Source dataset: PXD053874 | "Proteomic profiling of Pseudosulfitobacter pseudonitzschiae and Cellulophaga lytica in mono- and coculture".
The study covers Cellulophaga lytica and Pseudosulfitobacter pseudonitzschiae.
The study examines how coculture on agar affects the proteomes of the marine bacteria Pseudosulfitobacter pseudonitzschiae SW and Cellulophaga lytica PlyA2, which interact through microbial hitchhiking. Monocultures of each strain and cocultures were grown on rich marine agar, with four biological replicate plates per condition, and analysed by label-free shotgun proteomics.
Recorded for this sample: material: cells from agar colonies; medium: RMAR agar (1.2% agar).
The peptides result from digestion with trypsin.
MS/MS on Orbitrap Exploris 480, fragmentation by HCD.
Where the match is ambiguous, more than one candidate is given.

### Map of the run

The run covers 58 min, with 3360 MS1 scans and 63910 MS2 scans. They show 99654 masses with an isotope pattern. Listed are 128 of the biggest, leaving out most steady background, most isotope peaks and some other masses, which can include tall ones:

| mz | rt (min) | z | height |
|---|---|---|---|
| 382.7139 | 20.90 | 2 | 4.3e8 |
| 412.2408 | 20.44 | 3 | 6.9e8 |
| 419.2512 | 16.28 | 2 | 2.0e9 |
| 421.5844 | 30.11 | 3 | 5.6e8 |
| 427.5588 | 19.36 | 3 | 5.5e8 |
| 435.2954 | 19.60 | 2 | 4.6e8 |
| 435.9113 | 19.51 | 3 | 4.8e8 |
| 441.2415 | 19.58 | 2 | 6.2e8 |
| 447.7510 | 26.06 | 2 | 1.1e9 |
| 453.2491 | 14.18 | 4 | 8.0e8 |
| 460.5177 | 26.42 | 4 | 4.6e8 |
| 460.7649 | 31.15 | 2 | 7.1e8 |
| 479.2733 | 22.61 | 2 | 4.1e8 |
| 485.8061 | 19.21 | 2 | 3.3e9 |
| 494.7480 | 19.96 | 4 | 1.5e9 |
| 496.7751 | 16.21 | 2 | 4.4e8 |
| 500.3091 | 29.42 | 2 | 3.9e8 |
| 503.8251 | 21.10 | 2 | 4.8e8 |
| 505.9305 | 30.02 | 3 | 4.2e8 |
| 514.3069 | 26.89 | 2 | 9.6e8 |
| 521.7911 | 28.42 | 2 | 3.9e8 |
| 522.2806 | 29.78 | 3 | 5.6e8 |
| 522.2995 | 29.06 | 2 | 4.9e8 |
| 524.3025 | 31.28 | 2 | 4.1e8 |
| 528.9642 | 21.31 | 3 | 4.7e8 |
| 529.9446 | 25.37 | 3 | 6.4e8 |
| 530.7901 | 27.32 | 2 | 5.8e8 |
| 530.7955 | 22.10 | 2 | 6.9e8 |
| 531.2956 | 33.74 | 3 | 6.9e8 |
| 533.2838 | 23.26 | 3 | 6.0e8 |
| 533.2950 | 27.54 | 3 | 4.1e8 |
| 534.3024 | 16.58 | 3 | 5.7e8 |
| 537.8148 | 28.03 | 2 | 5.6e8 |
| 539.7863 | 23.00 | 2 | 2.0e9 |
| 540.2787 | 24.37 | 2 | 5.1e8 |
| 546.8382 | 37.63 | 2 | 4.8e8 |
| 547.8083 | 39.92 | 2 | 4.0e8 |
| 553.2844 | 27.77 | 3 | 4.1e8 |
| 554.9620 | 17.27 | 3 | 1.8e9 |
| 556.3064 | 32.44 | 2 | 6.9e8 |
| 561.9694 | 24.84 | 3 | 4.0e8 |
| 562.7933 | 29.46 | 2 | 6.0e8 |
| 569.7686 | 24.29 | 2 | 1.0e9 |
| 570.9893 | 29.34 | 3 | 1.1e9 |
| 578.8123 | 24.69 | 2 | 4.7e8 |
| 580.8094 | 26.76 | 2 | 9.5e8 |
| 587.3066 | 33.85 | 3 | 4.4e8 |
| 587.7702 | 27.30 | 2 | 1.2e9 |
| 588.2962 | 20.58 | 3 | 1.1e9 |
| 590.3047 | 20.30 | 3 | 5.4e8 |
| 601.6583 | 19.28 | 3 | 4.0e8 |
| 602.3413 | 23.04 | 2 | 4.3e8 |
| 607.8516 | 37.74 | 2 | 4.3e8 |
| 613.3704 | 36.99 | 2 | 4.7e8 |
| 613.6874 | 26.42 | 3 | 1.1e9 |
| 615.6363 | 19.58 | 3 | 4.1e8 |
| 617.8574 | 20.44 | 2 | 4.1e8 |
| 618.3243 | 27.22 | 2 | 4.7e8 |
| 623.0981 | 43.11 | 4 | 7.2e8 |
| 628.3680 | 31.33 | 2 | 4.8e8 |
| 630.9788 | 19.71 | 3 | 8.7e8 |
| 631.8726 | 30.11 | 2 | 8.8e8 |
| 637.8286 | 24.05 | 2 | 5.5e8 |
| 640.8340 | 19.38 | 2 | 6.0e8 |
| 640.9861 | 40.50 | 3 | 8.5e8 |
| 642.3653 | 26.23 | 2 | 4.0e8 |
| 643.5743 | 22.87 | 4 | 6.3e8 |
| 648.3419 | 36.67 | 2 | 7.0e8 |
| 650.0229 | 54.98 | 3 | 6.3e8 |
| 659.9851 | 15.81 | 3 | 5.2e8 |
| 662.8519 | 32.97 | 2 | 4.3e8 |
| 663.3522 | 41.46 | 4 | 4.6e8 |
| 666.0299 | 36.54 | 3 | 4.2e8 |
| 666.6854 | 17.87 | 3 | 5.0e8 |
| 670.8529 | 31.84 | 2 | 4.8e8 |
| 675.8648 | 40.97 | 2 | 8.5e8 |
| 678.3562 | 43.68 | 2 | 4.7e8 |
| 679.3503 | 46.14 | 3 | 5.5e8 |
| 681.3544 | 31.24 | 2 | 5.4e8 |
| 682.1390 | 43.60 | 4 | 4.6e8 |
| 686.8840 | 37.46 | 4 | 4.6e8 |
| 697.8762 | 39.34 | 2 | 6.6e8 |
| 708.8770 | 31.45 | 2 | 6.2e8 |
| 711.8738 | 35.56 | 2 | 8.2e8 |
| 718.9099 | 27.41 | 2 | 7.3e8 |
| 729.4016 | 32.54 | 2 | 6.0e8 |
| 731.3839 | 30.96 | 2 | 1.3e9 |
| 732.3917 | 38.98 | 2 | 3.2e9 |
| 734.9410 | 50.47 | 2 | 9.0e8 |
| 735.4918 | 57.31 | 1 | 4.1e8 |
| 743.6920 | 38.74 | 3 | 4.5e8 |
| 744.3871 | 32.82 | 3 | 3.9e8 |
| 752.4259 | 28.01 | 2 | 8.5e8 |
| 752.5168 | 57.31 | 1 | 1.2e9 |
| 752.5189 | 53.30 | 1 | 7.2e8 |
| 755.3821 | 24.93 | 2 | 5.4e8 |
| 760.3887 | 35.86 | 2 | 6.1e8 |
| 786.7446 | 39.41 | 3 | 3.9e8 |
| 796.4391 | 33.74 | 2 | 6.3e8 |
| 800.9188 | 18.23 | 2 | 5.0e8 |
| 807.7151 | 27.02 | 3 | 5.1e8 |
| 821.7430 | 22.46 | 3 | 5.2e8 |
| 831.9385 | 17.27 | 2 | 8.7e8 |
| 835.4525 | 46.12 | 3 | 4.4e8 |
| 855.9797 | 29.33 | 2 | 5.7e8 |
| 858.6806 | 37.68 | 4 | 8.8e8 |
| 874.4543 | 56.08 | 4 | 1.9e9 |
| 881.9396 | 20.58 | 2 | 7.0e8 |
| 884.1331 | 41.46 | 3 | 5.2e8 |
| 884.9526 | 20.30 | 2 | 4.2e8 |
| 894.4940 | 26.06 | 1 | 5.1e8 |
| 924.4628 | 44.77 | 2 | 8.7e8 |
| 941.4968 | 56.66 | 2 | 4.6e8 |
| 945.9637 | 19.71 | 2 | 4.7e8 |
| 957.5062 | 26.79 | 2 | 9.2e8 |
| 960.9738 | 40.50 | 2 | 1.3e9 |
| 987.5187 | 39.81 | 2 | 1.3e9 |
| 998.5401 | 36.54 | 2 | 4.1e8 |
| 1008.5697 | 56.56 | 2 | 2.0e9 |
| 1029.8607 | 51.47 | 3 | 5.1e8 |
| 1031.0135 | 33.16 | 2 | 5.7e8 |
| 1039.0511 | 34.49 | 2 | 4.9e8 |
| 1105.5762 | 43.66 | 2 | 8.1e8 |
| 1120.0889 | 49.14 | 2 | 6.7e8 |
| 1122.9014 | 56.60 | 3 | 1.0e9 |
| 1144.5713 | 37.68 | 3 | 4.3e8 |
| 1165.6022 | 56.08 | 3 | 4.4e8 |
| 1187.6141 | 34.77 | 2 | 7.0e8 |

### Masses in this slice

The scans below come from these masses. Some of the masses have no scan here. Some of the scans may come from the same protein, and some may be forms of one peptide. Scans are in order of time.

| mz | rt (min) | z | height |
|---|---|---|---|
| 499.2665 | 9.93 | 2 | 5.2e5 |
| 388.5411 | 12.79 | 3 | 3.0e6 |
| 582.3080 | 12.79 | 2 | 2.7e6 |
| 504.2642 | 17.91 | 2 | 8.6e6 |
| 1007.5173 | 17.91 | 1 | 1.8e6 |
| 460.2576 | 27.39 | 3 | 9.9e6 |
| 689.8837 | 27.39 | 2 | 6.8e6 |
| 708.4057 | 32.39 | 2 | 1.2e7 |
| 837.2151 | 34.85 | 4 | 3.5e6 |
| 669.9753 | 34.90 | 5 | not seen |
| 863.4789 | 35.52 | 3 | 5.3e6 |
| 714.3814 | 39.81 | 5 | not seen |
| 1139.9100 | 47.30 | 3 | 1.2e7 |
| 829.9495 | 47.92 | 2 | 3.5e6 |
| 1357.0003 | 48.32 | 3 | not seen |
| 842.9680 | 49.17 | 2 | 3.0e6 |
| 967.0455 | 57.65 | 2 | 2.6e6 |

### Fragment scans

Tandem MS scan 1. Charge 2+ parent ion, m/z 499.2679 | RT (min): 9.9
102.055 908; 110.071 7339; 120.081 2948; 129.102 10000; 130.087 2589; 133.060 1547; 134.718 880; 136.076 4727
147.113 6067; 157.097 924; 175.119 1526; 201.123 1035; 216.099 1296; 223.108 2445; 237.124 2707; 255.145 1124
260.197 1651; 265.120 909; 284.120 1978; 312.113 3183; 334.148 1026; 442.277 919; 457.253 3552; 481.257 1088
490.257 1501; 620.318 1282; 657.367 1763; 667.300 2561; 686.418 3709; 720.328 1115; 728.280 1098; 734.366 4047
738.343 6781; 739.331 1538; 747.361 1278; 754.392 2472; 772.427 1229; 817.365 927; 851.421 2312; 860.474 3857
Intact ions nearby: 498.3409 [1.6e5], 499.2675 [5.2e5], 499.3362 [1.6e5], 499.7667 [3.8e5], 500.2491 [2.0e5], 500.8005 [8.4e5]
Peak annotations: 147.113 y1, 260.197 y2, 686.418 y7, 860.474 y8, 312.113 b2, 667.300 b6, 334.148 b6²⁺, 738.343 b7, 851.421 b8, 129.102 y1-H2O, 130.087 y1-NH3, 720.328 b7-H2O, 284.120 a2, 490.257 precursor-H2O²⁺, 110.071 immonium H
Proposed sequence: HC[+71.0371]INGAALK
Certainty: 0.90

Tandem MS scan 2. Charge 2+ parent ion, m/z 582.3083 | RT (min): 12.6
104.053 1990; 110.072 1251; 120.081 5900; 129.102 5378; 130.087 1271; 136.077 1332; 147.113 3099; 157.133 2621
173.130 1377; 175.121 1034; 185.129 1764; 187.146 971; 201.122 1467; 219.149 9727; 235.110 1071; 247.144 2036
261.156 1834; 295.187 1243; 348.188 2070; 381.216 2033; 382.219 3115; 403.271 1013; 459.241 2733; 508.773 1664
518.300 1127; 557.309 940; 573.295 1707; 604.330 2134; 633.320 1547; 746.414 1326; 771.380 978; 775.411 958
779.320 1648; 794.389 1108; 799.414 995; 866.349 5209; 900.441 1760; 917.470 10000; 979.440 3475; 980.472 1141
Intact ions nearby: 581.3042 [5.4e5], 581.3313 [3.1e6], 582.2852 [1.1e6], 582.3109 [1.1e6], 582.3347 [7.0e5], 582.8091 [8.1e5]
Peak annotations: 147.113 y1, 403.271 y3, 518.300 y4, 633.320 y5, 746.414 y6, 917.470 y8, 459.241 y8²⁺, 508.773 y9²⁺, 247.144 b2, 129.102 y1-H2O, 130.087 y1-NH3, 900.441 y8-NH3, 219.149 a2, 573.295 precursor-H2O²⁺, 120.081 immonium F
Proposed sequence: FVGNLDDKQK
Certainty: 0.99

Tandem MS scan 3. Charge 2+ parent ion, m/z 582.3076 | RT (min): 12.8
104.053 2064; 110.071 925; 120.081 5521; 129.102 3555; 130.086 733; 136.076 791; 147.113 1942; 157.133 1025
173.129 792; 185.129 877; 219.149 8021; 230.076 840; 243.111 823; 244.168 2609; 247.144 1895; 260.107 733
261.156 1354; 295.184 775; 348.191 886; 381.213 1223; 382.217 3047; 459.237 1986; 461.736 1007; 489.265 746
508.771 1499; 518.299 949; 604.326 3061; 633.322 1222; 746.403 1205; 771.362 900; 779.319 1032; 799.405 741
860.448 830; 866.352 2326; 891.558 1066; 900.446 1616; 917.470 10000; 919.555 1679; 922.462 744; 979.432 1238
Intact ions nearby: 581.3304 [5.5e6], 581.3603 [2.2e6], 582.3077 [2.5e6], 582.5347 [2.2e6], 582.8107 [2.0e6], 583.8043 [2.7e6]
Same precursor as scan 2 and at about the same time. Recurring here: that scan's b2, y1, y4, y5, y6, y8, y8²⁺ and y9²⁺.
Peak annotations: 147.113 y1, 518.299 y4, 633.322 y5, 746.403 y6, 860.448 y7, 917.470 y8, 459.237 y8²⁺, 508.771 y9²⁺, 247.144 b2, 129.102 y1-H2O, 130.086 y1-NH3, 900.446 y8-NH3, 219.149 a2, 120.081 immonium F
Proposed sequence: FVGNLDDKQK
Certainty: 0.99

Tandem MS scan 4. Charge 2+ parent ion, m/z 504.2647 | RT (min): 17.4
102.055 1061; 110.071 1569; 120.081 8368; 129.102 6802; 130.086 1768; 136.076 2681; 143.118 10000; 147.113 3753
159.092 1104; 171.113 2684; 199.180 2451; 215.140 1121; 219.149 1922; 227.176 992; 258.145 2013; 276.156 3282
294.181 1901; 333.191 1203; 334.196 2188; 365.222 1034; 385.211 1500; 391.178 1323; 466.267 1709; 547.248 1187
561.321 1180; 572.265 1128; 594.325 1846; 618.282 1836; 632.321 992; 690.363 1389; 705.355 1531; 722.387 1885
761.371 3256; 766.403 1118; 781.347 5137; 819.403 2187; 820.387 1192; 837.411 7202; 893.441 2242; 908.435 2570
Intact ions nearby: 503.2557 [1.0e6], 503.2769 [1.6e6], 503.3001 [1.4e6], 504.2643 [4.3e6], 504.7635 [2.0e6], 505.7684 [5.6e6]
Peak annotations: 147.113 y1, 294.181 y2, 365.222 y3, 466.267 y4, 594.325 y5, 722.387 y6, 837.411 y7, 171.113 b2, 129.102 y1-H2O, 130.086 y1-NH3, 705.355 y6-NH3, 819.403 y7-H2O, 820.387 y7-NH3, 143.118 a2, 258.145 a3, 120.081 immonium F
Proposed sequence: GLDQQTAFK
Certainty: 0.99

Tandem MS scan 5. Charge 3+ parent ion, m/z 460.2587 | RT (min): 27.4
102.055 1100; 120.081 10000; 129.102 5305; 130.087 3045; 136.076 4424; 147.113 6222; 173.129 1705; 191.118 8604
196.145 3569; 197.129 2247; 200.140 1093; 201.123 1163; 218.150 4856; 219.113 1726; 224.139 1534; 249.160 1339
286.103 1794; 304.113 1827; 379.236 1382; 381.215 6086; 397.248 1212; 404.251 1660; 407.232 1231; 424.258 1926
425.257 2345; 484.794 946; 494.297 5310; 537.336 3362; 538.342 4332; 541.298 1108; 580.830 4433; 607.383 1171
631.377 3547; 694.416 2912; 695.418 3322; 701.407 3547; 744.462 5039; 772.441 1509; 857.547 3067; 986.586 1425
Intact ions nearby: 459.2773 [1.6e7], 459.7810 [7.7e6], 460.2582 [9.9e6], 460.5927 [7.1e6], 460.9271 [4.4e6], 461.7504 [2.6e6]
Peak annotations: 147.113 y1, 404.251 y3, 631.377 y5, 744.462 y6, 857.547 y7, 986.586 y8, 580.830 y10²⁺, 219.113 b2, 129.102 y1-H2O, 130.087 y1-NH3, 484.794 y8-H2O²⁺, 191.118 a2, 286.103 int(SSE-H2O), 304.113 int(SSE), 102.055 immonium E, 120.081 immonium F
Proposed sequence: AFSSELLNIKEK
Certainty: 0.99

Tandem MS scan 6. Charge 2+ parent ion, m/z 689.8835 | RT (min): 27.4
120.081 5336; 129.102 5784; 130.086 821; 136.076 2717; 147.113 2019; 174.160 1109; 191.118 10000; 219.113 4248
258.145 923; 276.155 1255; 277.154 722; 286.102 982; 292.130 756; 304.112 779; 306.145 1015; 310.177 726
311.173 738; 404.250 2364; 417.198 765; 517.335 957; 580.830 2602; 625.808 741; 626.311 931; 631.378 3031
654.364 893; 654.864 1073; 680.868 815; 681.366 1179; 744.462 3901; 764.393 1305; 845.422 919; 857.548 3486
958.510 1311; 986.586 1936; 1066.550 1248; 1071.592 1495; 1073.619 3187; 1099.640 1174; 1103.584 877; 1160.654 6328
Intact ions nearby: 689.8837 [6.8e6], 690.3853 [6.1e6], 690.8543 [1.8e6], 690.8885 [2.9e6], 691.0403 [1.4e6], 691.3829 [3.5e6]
Same neutral mass as scan 5, in a different charge state and at about the same time. Recurring here: scan 5's b2, y1, y3, y5, y6, y7, y8 and y10²⁺.
Peak annotations: 147.113 y1, 276.155 y2, 404.250 y3, 517.335 y4, 631.378 y5, 744.462 y6, 857.548 y7, 986.586 y8, 1073.619 y9, 1160.654 y10, 580.830 y10²⁺, 654.364 y11²⁺, 219.113 b2, 306.145 b3, 129.102 y1-H2O, 130.086 y1-NH3, 258.145 y2-H2O, 191.118 a2, 681.366 precursor-NH3²⁺, 286.102 int(SSE-H2O), 304.112 int(SSE), 417.198 int(SSEL), 120.081 immonium F, 654.864 y11²⁺ M+1
Proposed sequence: AFSSELLNIKEK
Certainty: 0.99

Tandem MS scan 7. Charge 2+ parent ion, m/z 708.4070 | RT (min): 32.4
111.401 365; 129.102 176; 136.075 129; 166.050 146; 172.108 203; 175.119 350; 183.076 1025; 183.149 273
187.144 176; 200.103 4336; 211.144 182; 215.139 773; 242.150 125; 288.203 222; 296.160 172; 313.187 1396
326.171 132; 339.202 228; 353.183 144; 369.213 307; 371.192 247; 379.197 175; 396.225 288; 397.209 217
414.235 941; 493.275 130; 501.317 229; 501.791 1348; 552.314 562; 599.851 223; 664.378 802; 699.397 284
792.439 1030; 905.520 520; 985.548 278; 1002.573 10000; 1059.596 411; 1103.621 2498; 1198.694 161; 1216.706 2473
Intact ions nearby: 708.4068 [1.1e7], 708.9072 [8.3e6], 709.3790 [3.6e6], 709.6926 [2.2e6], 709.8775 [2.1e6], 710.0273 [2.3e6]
Peak annotations: 175.119 y1, 288.203 y2, 501.317 y4, 664.378 y5, 792.439 y6, 905.520 y7, 1002.573 y8, 501.791 y8²⁺, 1103.621 y9, 552.314 y9²⁺, 1216.706 y10, 200.103 b2, 313.187 b3, 414.235 b4, 985.548 y8-NH3, 1198.694 y10-H2O, 599.851 y10-H2O²⁺, 183.076 b2-NH3, 296.160 b3-NH3, 396.225 b4-H2O, 397.209 b4-NH3, 493.275 b5-H2O, 172.108 a2, 699.397 precursor-H2O²⁺, 183.149 int(PL-CO), 187.144 int(LT-CO), 211.144 int(PL), 215.139 int(LT), 242.150 int(QL), 339.202 int(PLQ), 136.075 immonium Y
Proposed sequence: AQLTPLQYNVLR
Certainty: 0.99

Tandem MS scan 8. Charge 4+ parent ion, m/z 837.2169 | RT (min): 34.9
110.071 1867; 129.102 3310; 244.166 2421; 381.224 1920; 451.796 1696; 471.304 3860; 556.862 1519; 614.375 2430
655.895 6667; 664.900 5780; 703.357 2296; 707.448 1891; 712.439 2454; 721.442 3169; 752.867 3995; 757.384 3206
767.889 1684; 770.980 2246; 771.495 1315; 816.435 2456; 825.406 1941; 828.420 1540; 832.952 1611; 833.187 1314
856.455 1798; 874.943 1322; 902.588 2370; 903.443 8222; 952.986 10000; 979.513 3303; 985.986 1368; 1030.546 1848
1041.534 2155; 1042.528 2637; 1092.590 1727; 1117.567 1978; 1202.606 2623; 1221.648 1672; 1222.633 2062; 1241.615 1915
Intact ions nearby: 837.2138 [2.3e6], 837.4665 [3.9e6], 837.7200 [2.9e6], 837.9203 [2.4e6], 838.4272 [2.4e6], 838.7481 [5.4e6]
Peak annotations: 244.166 y2, 381.224 y3, 703.357 y6, 816.435 y7, 979.513 y8, 1092.590 y9, 1221.648 y10, 767.889 y13²⁺, 825.406 y14²⁺, 874.943 y15²⁺, 903.443 y16²⁺, 952.986 y17²⁺, 1117.567 y20²⁺, 1222.633 y22²⁺, 902.588 b8, 451.796 b8²⁺, 556.862 b10²⁺, 614.375 b11²⁺, 664.900 b12²⁺, 721.442 b13²⁺, 770.980 b14²⁺, 129.102 y1-H2O, 655.895 b12-H2O²⁺, 712.439 b13-H2O²⁺, 832.952 precursor-NH3⁴⁺, 110.071 immonium H
Proposed sequence: KPILILHSPIDTIVGVDNAQELYLNAHHPK
Certainty: 0.99

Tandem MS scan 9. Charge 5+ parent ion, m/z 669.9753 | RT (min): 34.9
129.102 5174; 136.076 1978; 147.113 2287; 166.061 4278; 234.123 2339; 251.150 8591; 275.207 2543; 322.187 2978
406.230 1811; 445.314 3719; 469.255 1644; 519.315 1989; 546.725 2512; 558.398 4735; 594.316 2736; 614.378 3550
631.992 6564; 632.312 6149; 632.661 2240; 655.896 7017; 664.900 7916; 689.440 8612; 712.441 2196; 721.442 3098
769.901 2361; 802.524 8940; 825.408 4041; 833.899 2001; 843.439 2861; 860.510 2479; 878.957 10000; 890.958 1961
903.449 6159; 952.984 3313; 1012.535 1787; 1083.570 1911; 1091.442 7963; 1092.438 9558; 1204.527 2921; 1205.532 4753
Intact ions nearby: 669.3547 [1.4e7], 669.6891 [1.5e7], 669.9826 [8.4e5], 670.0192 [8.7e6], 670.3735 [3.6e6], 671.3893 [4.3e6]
Same neutral mass as scan 8, at another charge and at about the same time. Shared peaks include scan 8's b11²⁺, b12²⁺, b13²⁺, y14²⁺, y16²⁺ and y17²⁺.
Peak annotations: 147.113 y1, 825.408 y14²⁺, 903.449 y16²⁺, 952.984 y17²⁺, 614.378 b11²⁺, 664.900 b12²⁺, 721.442 b13²⁺, 129.102 y1-H2O, 655.896 b12-H2O²⁺, 712.441 b13-H2O²⁺, 136.076 immonium Y
Proposed sequence: KPILILHSPIDTIVGVDNAQELYLNAHHPK
Certainty: 0.60

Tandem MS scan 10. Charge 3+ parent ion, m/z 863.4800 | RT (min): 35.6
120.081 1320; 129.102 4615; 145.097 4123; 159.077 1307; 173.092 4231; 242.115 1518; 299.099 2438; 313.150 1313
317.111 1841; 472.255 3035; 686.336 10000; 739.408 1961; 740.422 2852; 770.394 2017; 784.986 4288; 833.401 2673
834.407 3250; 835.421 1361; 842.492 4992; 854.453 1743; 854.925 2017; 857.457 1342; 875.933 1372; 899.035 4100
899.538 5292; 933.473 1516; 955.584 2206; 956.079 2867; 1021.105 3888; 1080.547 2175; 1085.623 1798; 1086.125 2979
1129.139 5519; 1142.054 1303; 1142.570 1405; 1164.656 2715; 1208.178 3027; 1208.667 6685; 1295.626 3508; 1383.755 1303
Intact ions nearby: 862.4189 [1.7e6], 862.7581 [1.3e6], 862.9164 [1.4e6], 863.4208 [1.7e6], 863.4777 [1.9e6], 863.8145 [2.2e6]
Peak annotations: none
Proposed sequence: unknown

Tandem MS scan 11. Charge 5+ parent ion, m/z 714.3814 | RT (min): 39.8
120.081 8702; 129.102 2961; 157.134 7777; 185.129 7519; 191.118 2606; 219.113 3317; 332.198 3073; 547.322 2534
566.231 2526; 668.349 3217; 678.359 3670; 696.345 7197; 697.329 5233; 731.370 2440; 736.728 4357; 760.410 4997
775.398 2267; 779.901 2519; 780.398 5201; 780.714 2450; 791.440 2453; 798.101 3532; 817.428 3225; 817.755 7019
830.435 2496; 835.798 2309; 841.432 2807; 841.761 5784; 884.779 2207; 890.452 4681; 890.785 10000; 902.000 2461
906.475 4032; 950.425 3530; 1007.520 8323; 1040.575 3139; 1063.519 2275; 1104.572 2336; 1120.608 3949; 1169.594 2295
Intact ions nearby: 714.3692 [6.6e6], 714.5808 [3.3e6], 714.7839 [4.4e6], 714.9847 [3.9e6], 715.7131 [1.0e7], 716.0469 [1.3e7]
Peak annotations: none
Proposed sequence: none found

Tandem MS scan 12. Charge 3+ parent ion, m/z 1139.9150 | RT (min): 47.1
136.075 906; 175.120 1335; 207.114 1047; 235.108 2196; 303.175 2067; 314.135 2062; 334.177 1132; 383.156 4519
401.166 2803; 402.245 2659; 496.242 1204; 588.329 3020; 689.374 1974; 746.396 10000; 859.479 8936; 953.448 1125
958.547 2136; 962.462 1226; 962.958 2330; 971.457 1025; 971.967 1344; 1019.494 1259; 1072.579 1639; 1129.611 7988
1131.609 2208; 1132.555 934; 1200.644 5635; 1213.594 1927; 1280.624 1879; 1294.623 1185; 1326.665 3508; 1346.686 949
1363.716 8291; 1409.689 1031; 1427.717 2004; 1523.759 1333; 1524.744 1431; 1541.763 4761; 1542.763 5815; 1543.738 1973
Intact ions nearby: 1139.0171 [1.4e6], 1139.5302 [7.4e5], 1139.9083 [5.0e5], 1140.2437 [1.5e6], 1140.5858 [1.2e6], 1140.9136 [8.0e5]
Peak annotations: 175.120 y1, 303.175 y2, 402.245 y3, 588.329 y4, 689.374 y5, 746.396 y6, 859.479 y7, 958.547 y8, 1072.579 y9, 1129.611 y10, 1200.644 y11, 1363.716 y12, 1542.763 y28²⁺, 235.108 b2, 334.177 b3, 1213.594 b11, 1326.665 b12, 1427.717 b13, 1541.763 b14, 971.457 b18²⁺, 1346.686 y12-NH3, 1409.689 b13-H2O, 1523.759 b14-H2O, 1524.744 b14-NH3, 962.462 b18-H2O²⁺, 962.958 b18-NH3²⁺, 1019.494 b19-NH3²⁺, 207.114 a2, 314.135 int(PTD), 401.166 int(PTDS), 136.075 immonium Y
Proposed sequence: SFVSLDQADHLLTNPTDSIYAGNVIGTWVQR
Certainty: 0.99

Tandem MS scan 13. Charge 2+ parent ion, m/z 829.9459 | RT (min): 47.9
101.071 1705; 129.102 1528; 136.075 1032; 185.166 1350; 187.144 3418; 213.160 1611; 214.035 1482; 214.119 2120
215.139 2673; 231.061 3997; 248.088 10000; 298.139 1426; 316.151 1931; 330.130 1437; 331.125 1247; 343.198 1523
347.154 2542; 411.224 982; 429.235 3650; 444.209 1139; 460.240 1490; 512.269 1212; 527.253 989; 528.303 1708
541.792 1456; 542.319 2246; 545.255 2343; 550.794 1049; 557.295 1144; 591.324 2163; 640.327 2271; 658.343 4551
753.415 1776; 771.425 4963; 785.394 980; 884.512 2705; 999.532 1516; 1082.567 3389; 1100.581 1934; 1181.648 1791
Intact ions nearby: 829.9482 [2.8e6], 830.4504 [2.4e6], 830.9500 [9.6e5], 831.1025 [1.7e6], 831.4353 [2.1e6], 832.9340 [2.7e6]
Peak annotations: 248.088 y2, 347.154 y3, 460.240 y4, 215.139 b2, 343.198 b3, 545.255 b5, 658.343 b6, 771.425 b7, 884.512 b8, 999.532 b9, 1100.581 b10, 231.061 y2-NH3, 330.130 y3-NH3, 527.253 b5-H2O, 640.327 b6-H2O, 753.415 b7-H2O, 1082.567 b10-H2O, 1181.648 b11-H2O, 187.144 a2, 185.166 int(VL-CO), 213.160 int(VL), 214.119 int(VN), 298.139 int(SDI-H2O), 316.151 int(SDI), 331.125 int(QSD), 429.235 int(SDII), 444.209 int(LQSD), 101.071 immonium Q
Proposed sequence: TLQSDIIIDTVLVND
Certainty: 0.99

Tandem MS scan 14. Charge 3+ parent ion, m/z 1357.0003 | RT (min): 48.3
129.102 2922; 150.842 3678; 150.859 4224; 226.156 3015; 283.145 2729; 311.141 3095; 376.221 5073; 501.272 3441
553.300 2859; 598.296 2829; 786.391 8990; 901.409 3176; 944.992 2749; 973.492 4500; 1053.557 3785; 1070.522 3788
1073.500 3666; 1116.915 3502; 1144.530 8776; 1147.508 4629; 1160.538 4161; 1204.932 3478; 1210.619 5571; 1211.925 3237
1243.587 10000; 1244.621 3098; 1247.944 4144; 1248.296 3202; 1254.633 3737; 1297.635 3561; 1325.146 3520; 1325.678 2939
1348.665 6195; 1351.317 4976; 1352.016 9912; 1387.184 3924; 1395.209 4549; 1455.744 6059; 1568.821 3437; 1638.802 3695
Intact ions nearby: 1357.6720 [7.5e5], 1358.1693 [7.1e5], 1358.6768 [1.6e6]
Peak annotations: 376.221 y3, 1053.557 y9, 1297.635 y11, 311.141 b2, 129.102 y1-H2O, 283.145 a2, 1351.317 precursor-NH3³⁺
Proposed sequence: YFEPKENEMLSTEGEQLVGHLNLLEDNFTTTIQTK
Certainty: 0.60

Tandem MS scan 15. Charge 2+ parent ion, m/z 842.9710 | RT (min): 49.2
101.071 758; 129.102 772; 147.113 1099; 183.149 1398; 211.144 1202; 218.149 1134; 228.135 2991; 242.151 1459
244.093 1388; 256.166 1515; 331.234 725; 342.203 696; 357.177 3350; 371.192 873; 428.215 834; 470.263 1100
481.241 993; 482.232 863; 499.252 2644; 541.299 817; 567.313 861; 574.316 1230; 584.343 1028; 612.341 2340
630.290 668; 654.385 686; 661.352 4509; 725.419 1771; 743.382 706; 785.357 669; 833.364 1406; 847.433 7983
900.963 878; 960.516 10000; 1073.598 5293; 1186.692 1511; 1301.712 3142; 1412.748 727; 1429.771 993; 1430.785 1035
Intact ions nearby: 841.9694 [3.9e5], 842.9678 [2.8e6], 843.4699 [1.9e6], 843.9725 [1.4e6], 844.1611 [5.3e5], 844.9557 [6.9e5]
Peak annotations: 147.113 y1, 218.149 y2, 331.234 y3, 574.316 y5, 661.352 y6, 847.433 y7, 960.516 y8, 1073.598 y9, 1186.692 y10, 1301.712 y11, 1429.771 y12, 256.166 b3, 499.252 b5, 612.341 b6, 725.419 b7, 129.102 y1-H2O, 1412.748 y12-NH3, 481.241 b5-H2O, 584.343 a6, 242.151 int(IQ), 244.093 int(QD), 342.203 int(DLI), 357.177 int(IQD), 428.215 int(AIQD), 470.263 int(IQDL), 101.071 immonium Q, 1430.785 y12 M+1
Proposed sequence: AAIQDLILWSNEIAK
Certainty: 0.99

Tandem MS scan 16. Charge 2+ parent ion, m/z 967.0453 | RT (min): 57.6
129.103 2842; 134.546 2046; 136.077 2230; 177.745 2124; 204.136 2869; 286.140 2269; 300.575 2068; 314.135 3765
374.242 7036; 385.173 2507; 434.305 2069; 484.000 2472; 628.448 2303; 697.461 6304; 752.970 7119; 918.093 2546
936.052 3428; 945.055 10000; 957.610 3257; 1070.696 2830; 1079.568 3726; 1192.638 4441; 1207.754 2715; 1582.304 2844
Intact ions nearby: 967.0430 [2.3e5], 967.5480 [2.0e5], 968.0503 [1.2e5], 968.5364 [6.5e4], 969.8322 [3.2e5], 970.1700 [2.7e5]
Peak annotations: none
Proposed sequence: no confident match

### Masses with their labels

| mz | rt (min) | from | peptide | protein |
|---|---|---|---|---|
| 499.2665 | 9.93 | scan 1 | HC[+71.0371]INGAALK | peptide-methionine (R)-S-oxide reductase (F0RGJ9) |
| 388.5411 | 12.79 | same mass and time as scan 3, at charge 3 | FVGNLDDKQK | OsmC family protein (F0RDZ6) |
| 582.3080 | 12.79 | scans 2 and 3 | FVGNLDDKQK | OsmC family protein (F0RDZ6) |
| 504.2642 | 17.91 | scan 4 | GLDQQTAFK | Putative DNA polymerase III, delta subunit (F0RHC5) |
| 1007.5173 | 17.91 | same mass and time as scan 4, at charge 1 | GLDQQTAFK | Putative DNA polymerase III, delta subunit (F0RHC5) |
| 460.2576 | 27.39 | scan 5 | AFSSELLNIKEK | peptide-methionine (R)-S-oxide reductase (F0RGJ9) |
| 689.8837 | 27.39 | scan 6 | AFSSELLNIKEK | peptide-methionine (R)-S-oxide reductase (F0RGJ9) |
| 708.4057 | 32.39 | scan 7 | AQLTPLQYNVLR | peptide-methionine (R)-S-oxide reductase (F0RGJ9) |
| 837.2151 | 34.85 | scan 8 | KPILILHSPIDTIVGVDNAQELYLNAHHPK | OsmC family protein (F0RDZ6) |
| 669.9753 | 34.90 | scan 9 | KPILILHSPIDTIVGVDNAQELYLNAHHPK (uncertain) | OsmC family protein (F0RDZ6), if the peptide is right |
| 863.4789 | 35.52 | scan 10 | unknown | - |
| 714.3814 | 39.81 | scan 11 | unknown | - |
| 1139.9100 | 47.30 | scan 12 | SFVSLDQADHLLTNPTDSIYAGNVIGTWVQR | OsmC family protein (F0RDZ6) |
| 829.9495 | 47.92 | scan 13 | TLQSDIIIDTVLVND | OsmC family protein (F0RDZ6) |
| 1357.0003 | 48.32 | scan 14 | YFEPKENEMLSTEGEQLVGHLNLLEDNFTTTIQTK (uncertain) | OsmC family protein (F0RDZ6), if the peptide is right |
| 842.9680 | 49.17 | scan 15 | AAIQDLILWSNEIAK | Putative DNA polymerase III, delta subunit (F0RHC5) |
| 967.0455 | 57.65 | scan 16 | unknown | - |

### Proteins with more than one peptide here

- Scans 1, 5, 6 and 7: 3 peptides of peptide-methionine (R)-S-oxide reductase (Celly_0189, F0RGJ9). These scans cover residues 45-56, 63-74 and 149-157 of its 162 residues.
- Scans 2, 3, 8, 12 and 13: 4 peptides of OsmC family protein (Celly_3134, F0RDZ6). These scans cover residues 190-250, 368-377 and 392-406 of its 406 residues. Scans 9 and 14 may belong here too.
- Scans 4 and 15: 2 peptides of Putative DNA polymerase III, delta subunit (Celly_1339, F0RHC5). These scans cover residues 223-231 and 275-289 of its 383 residues.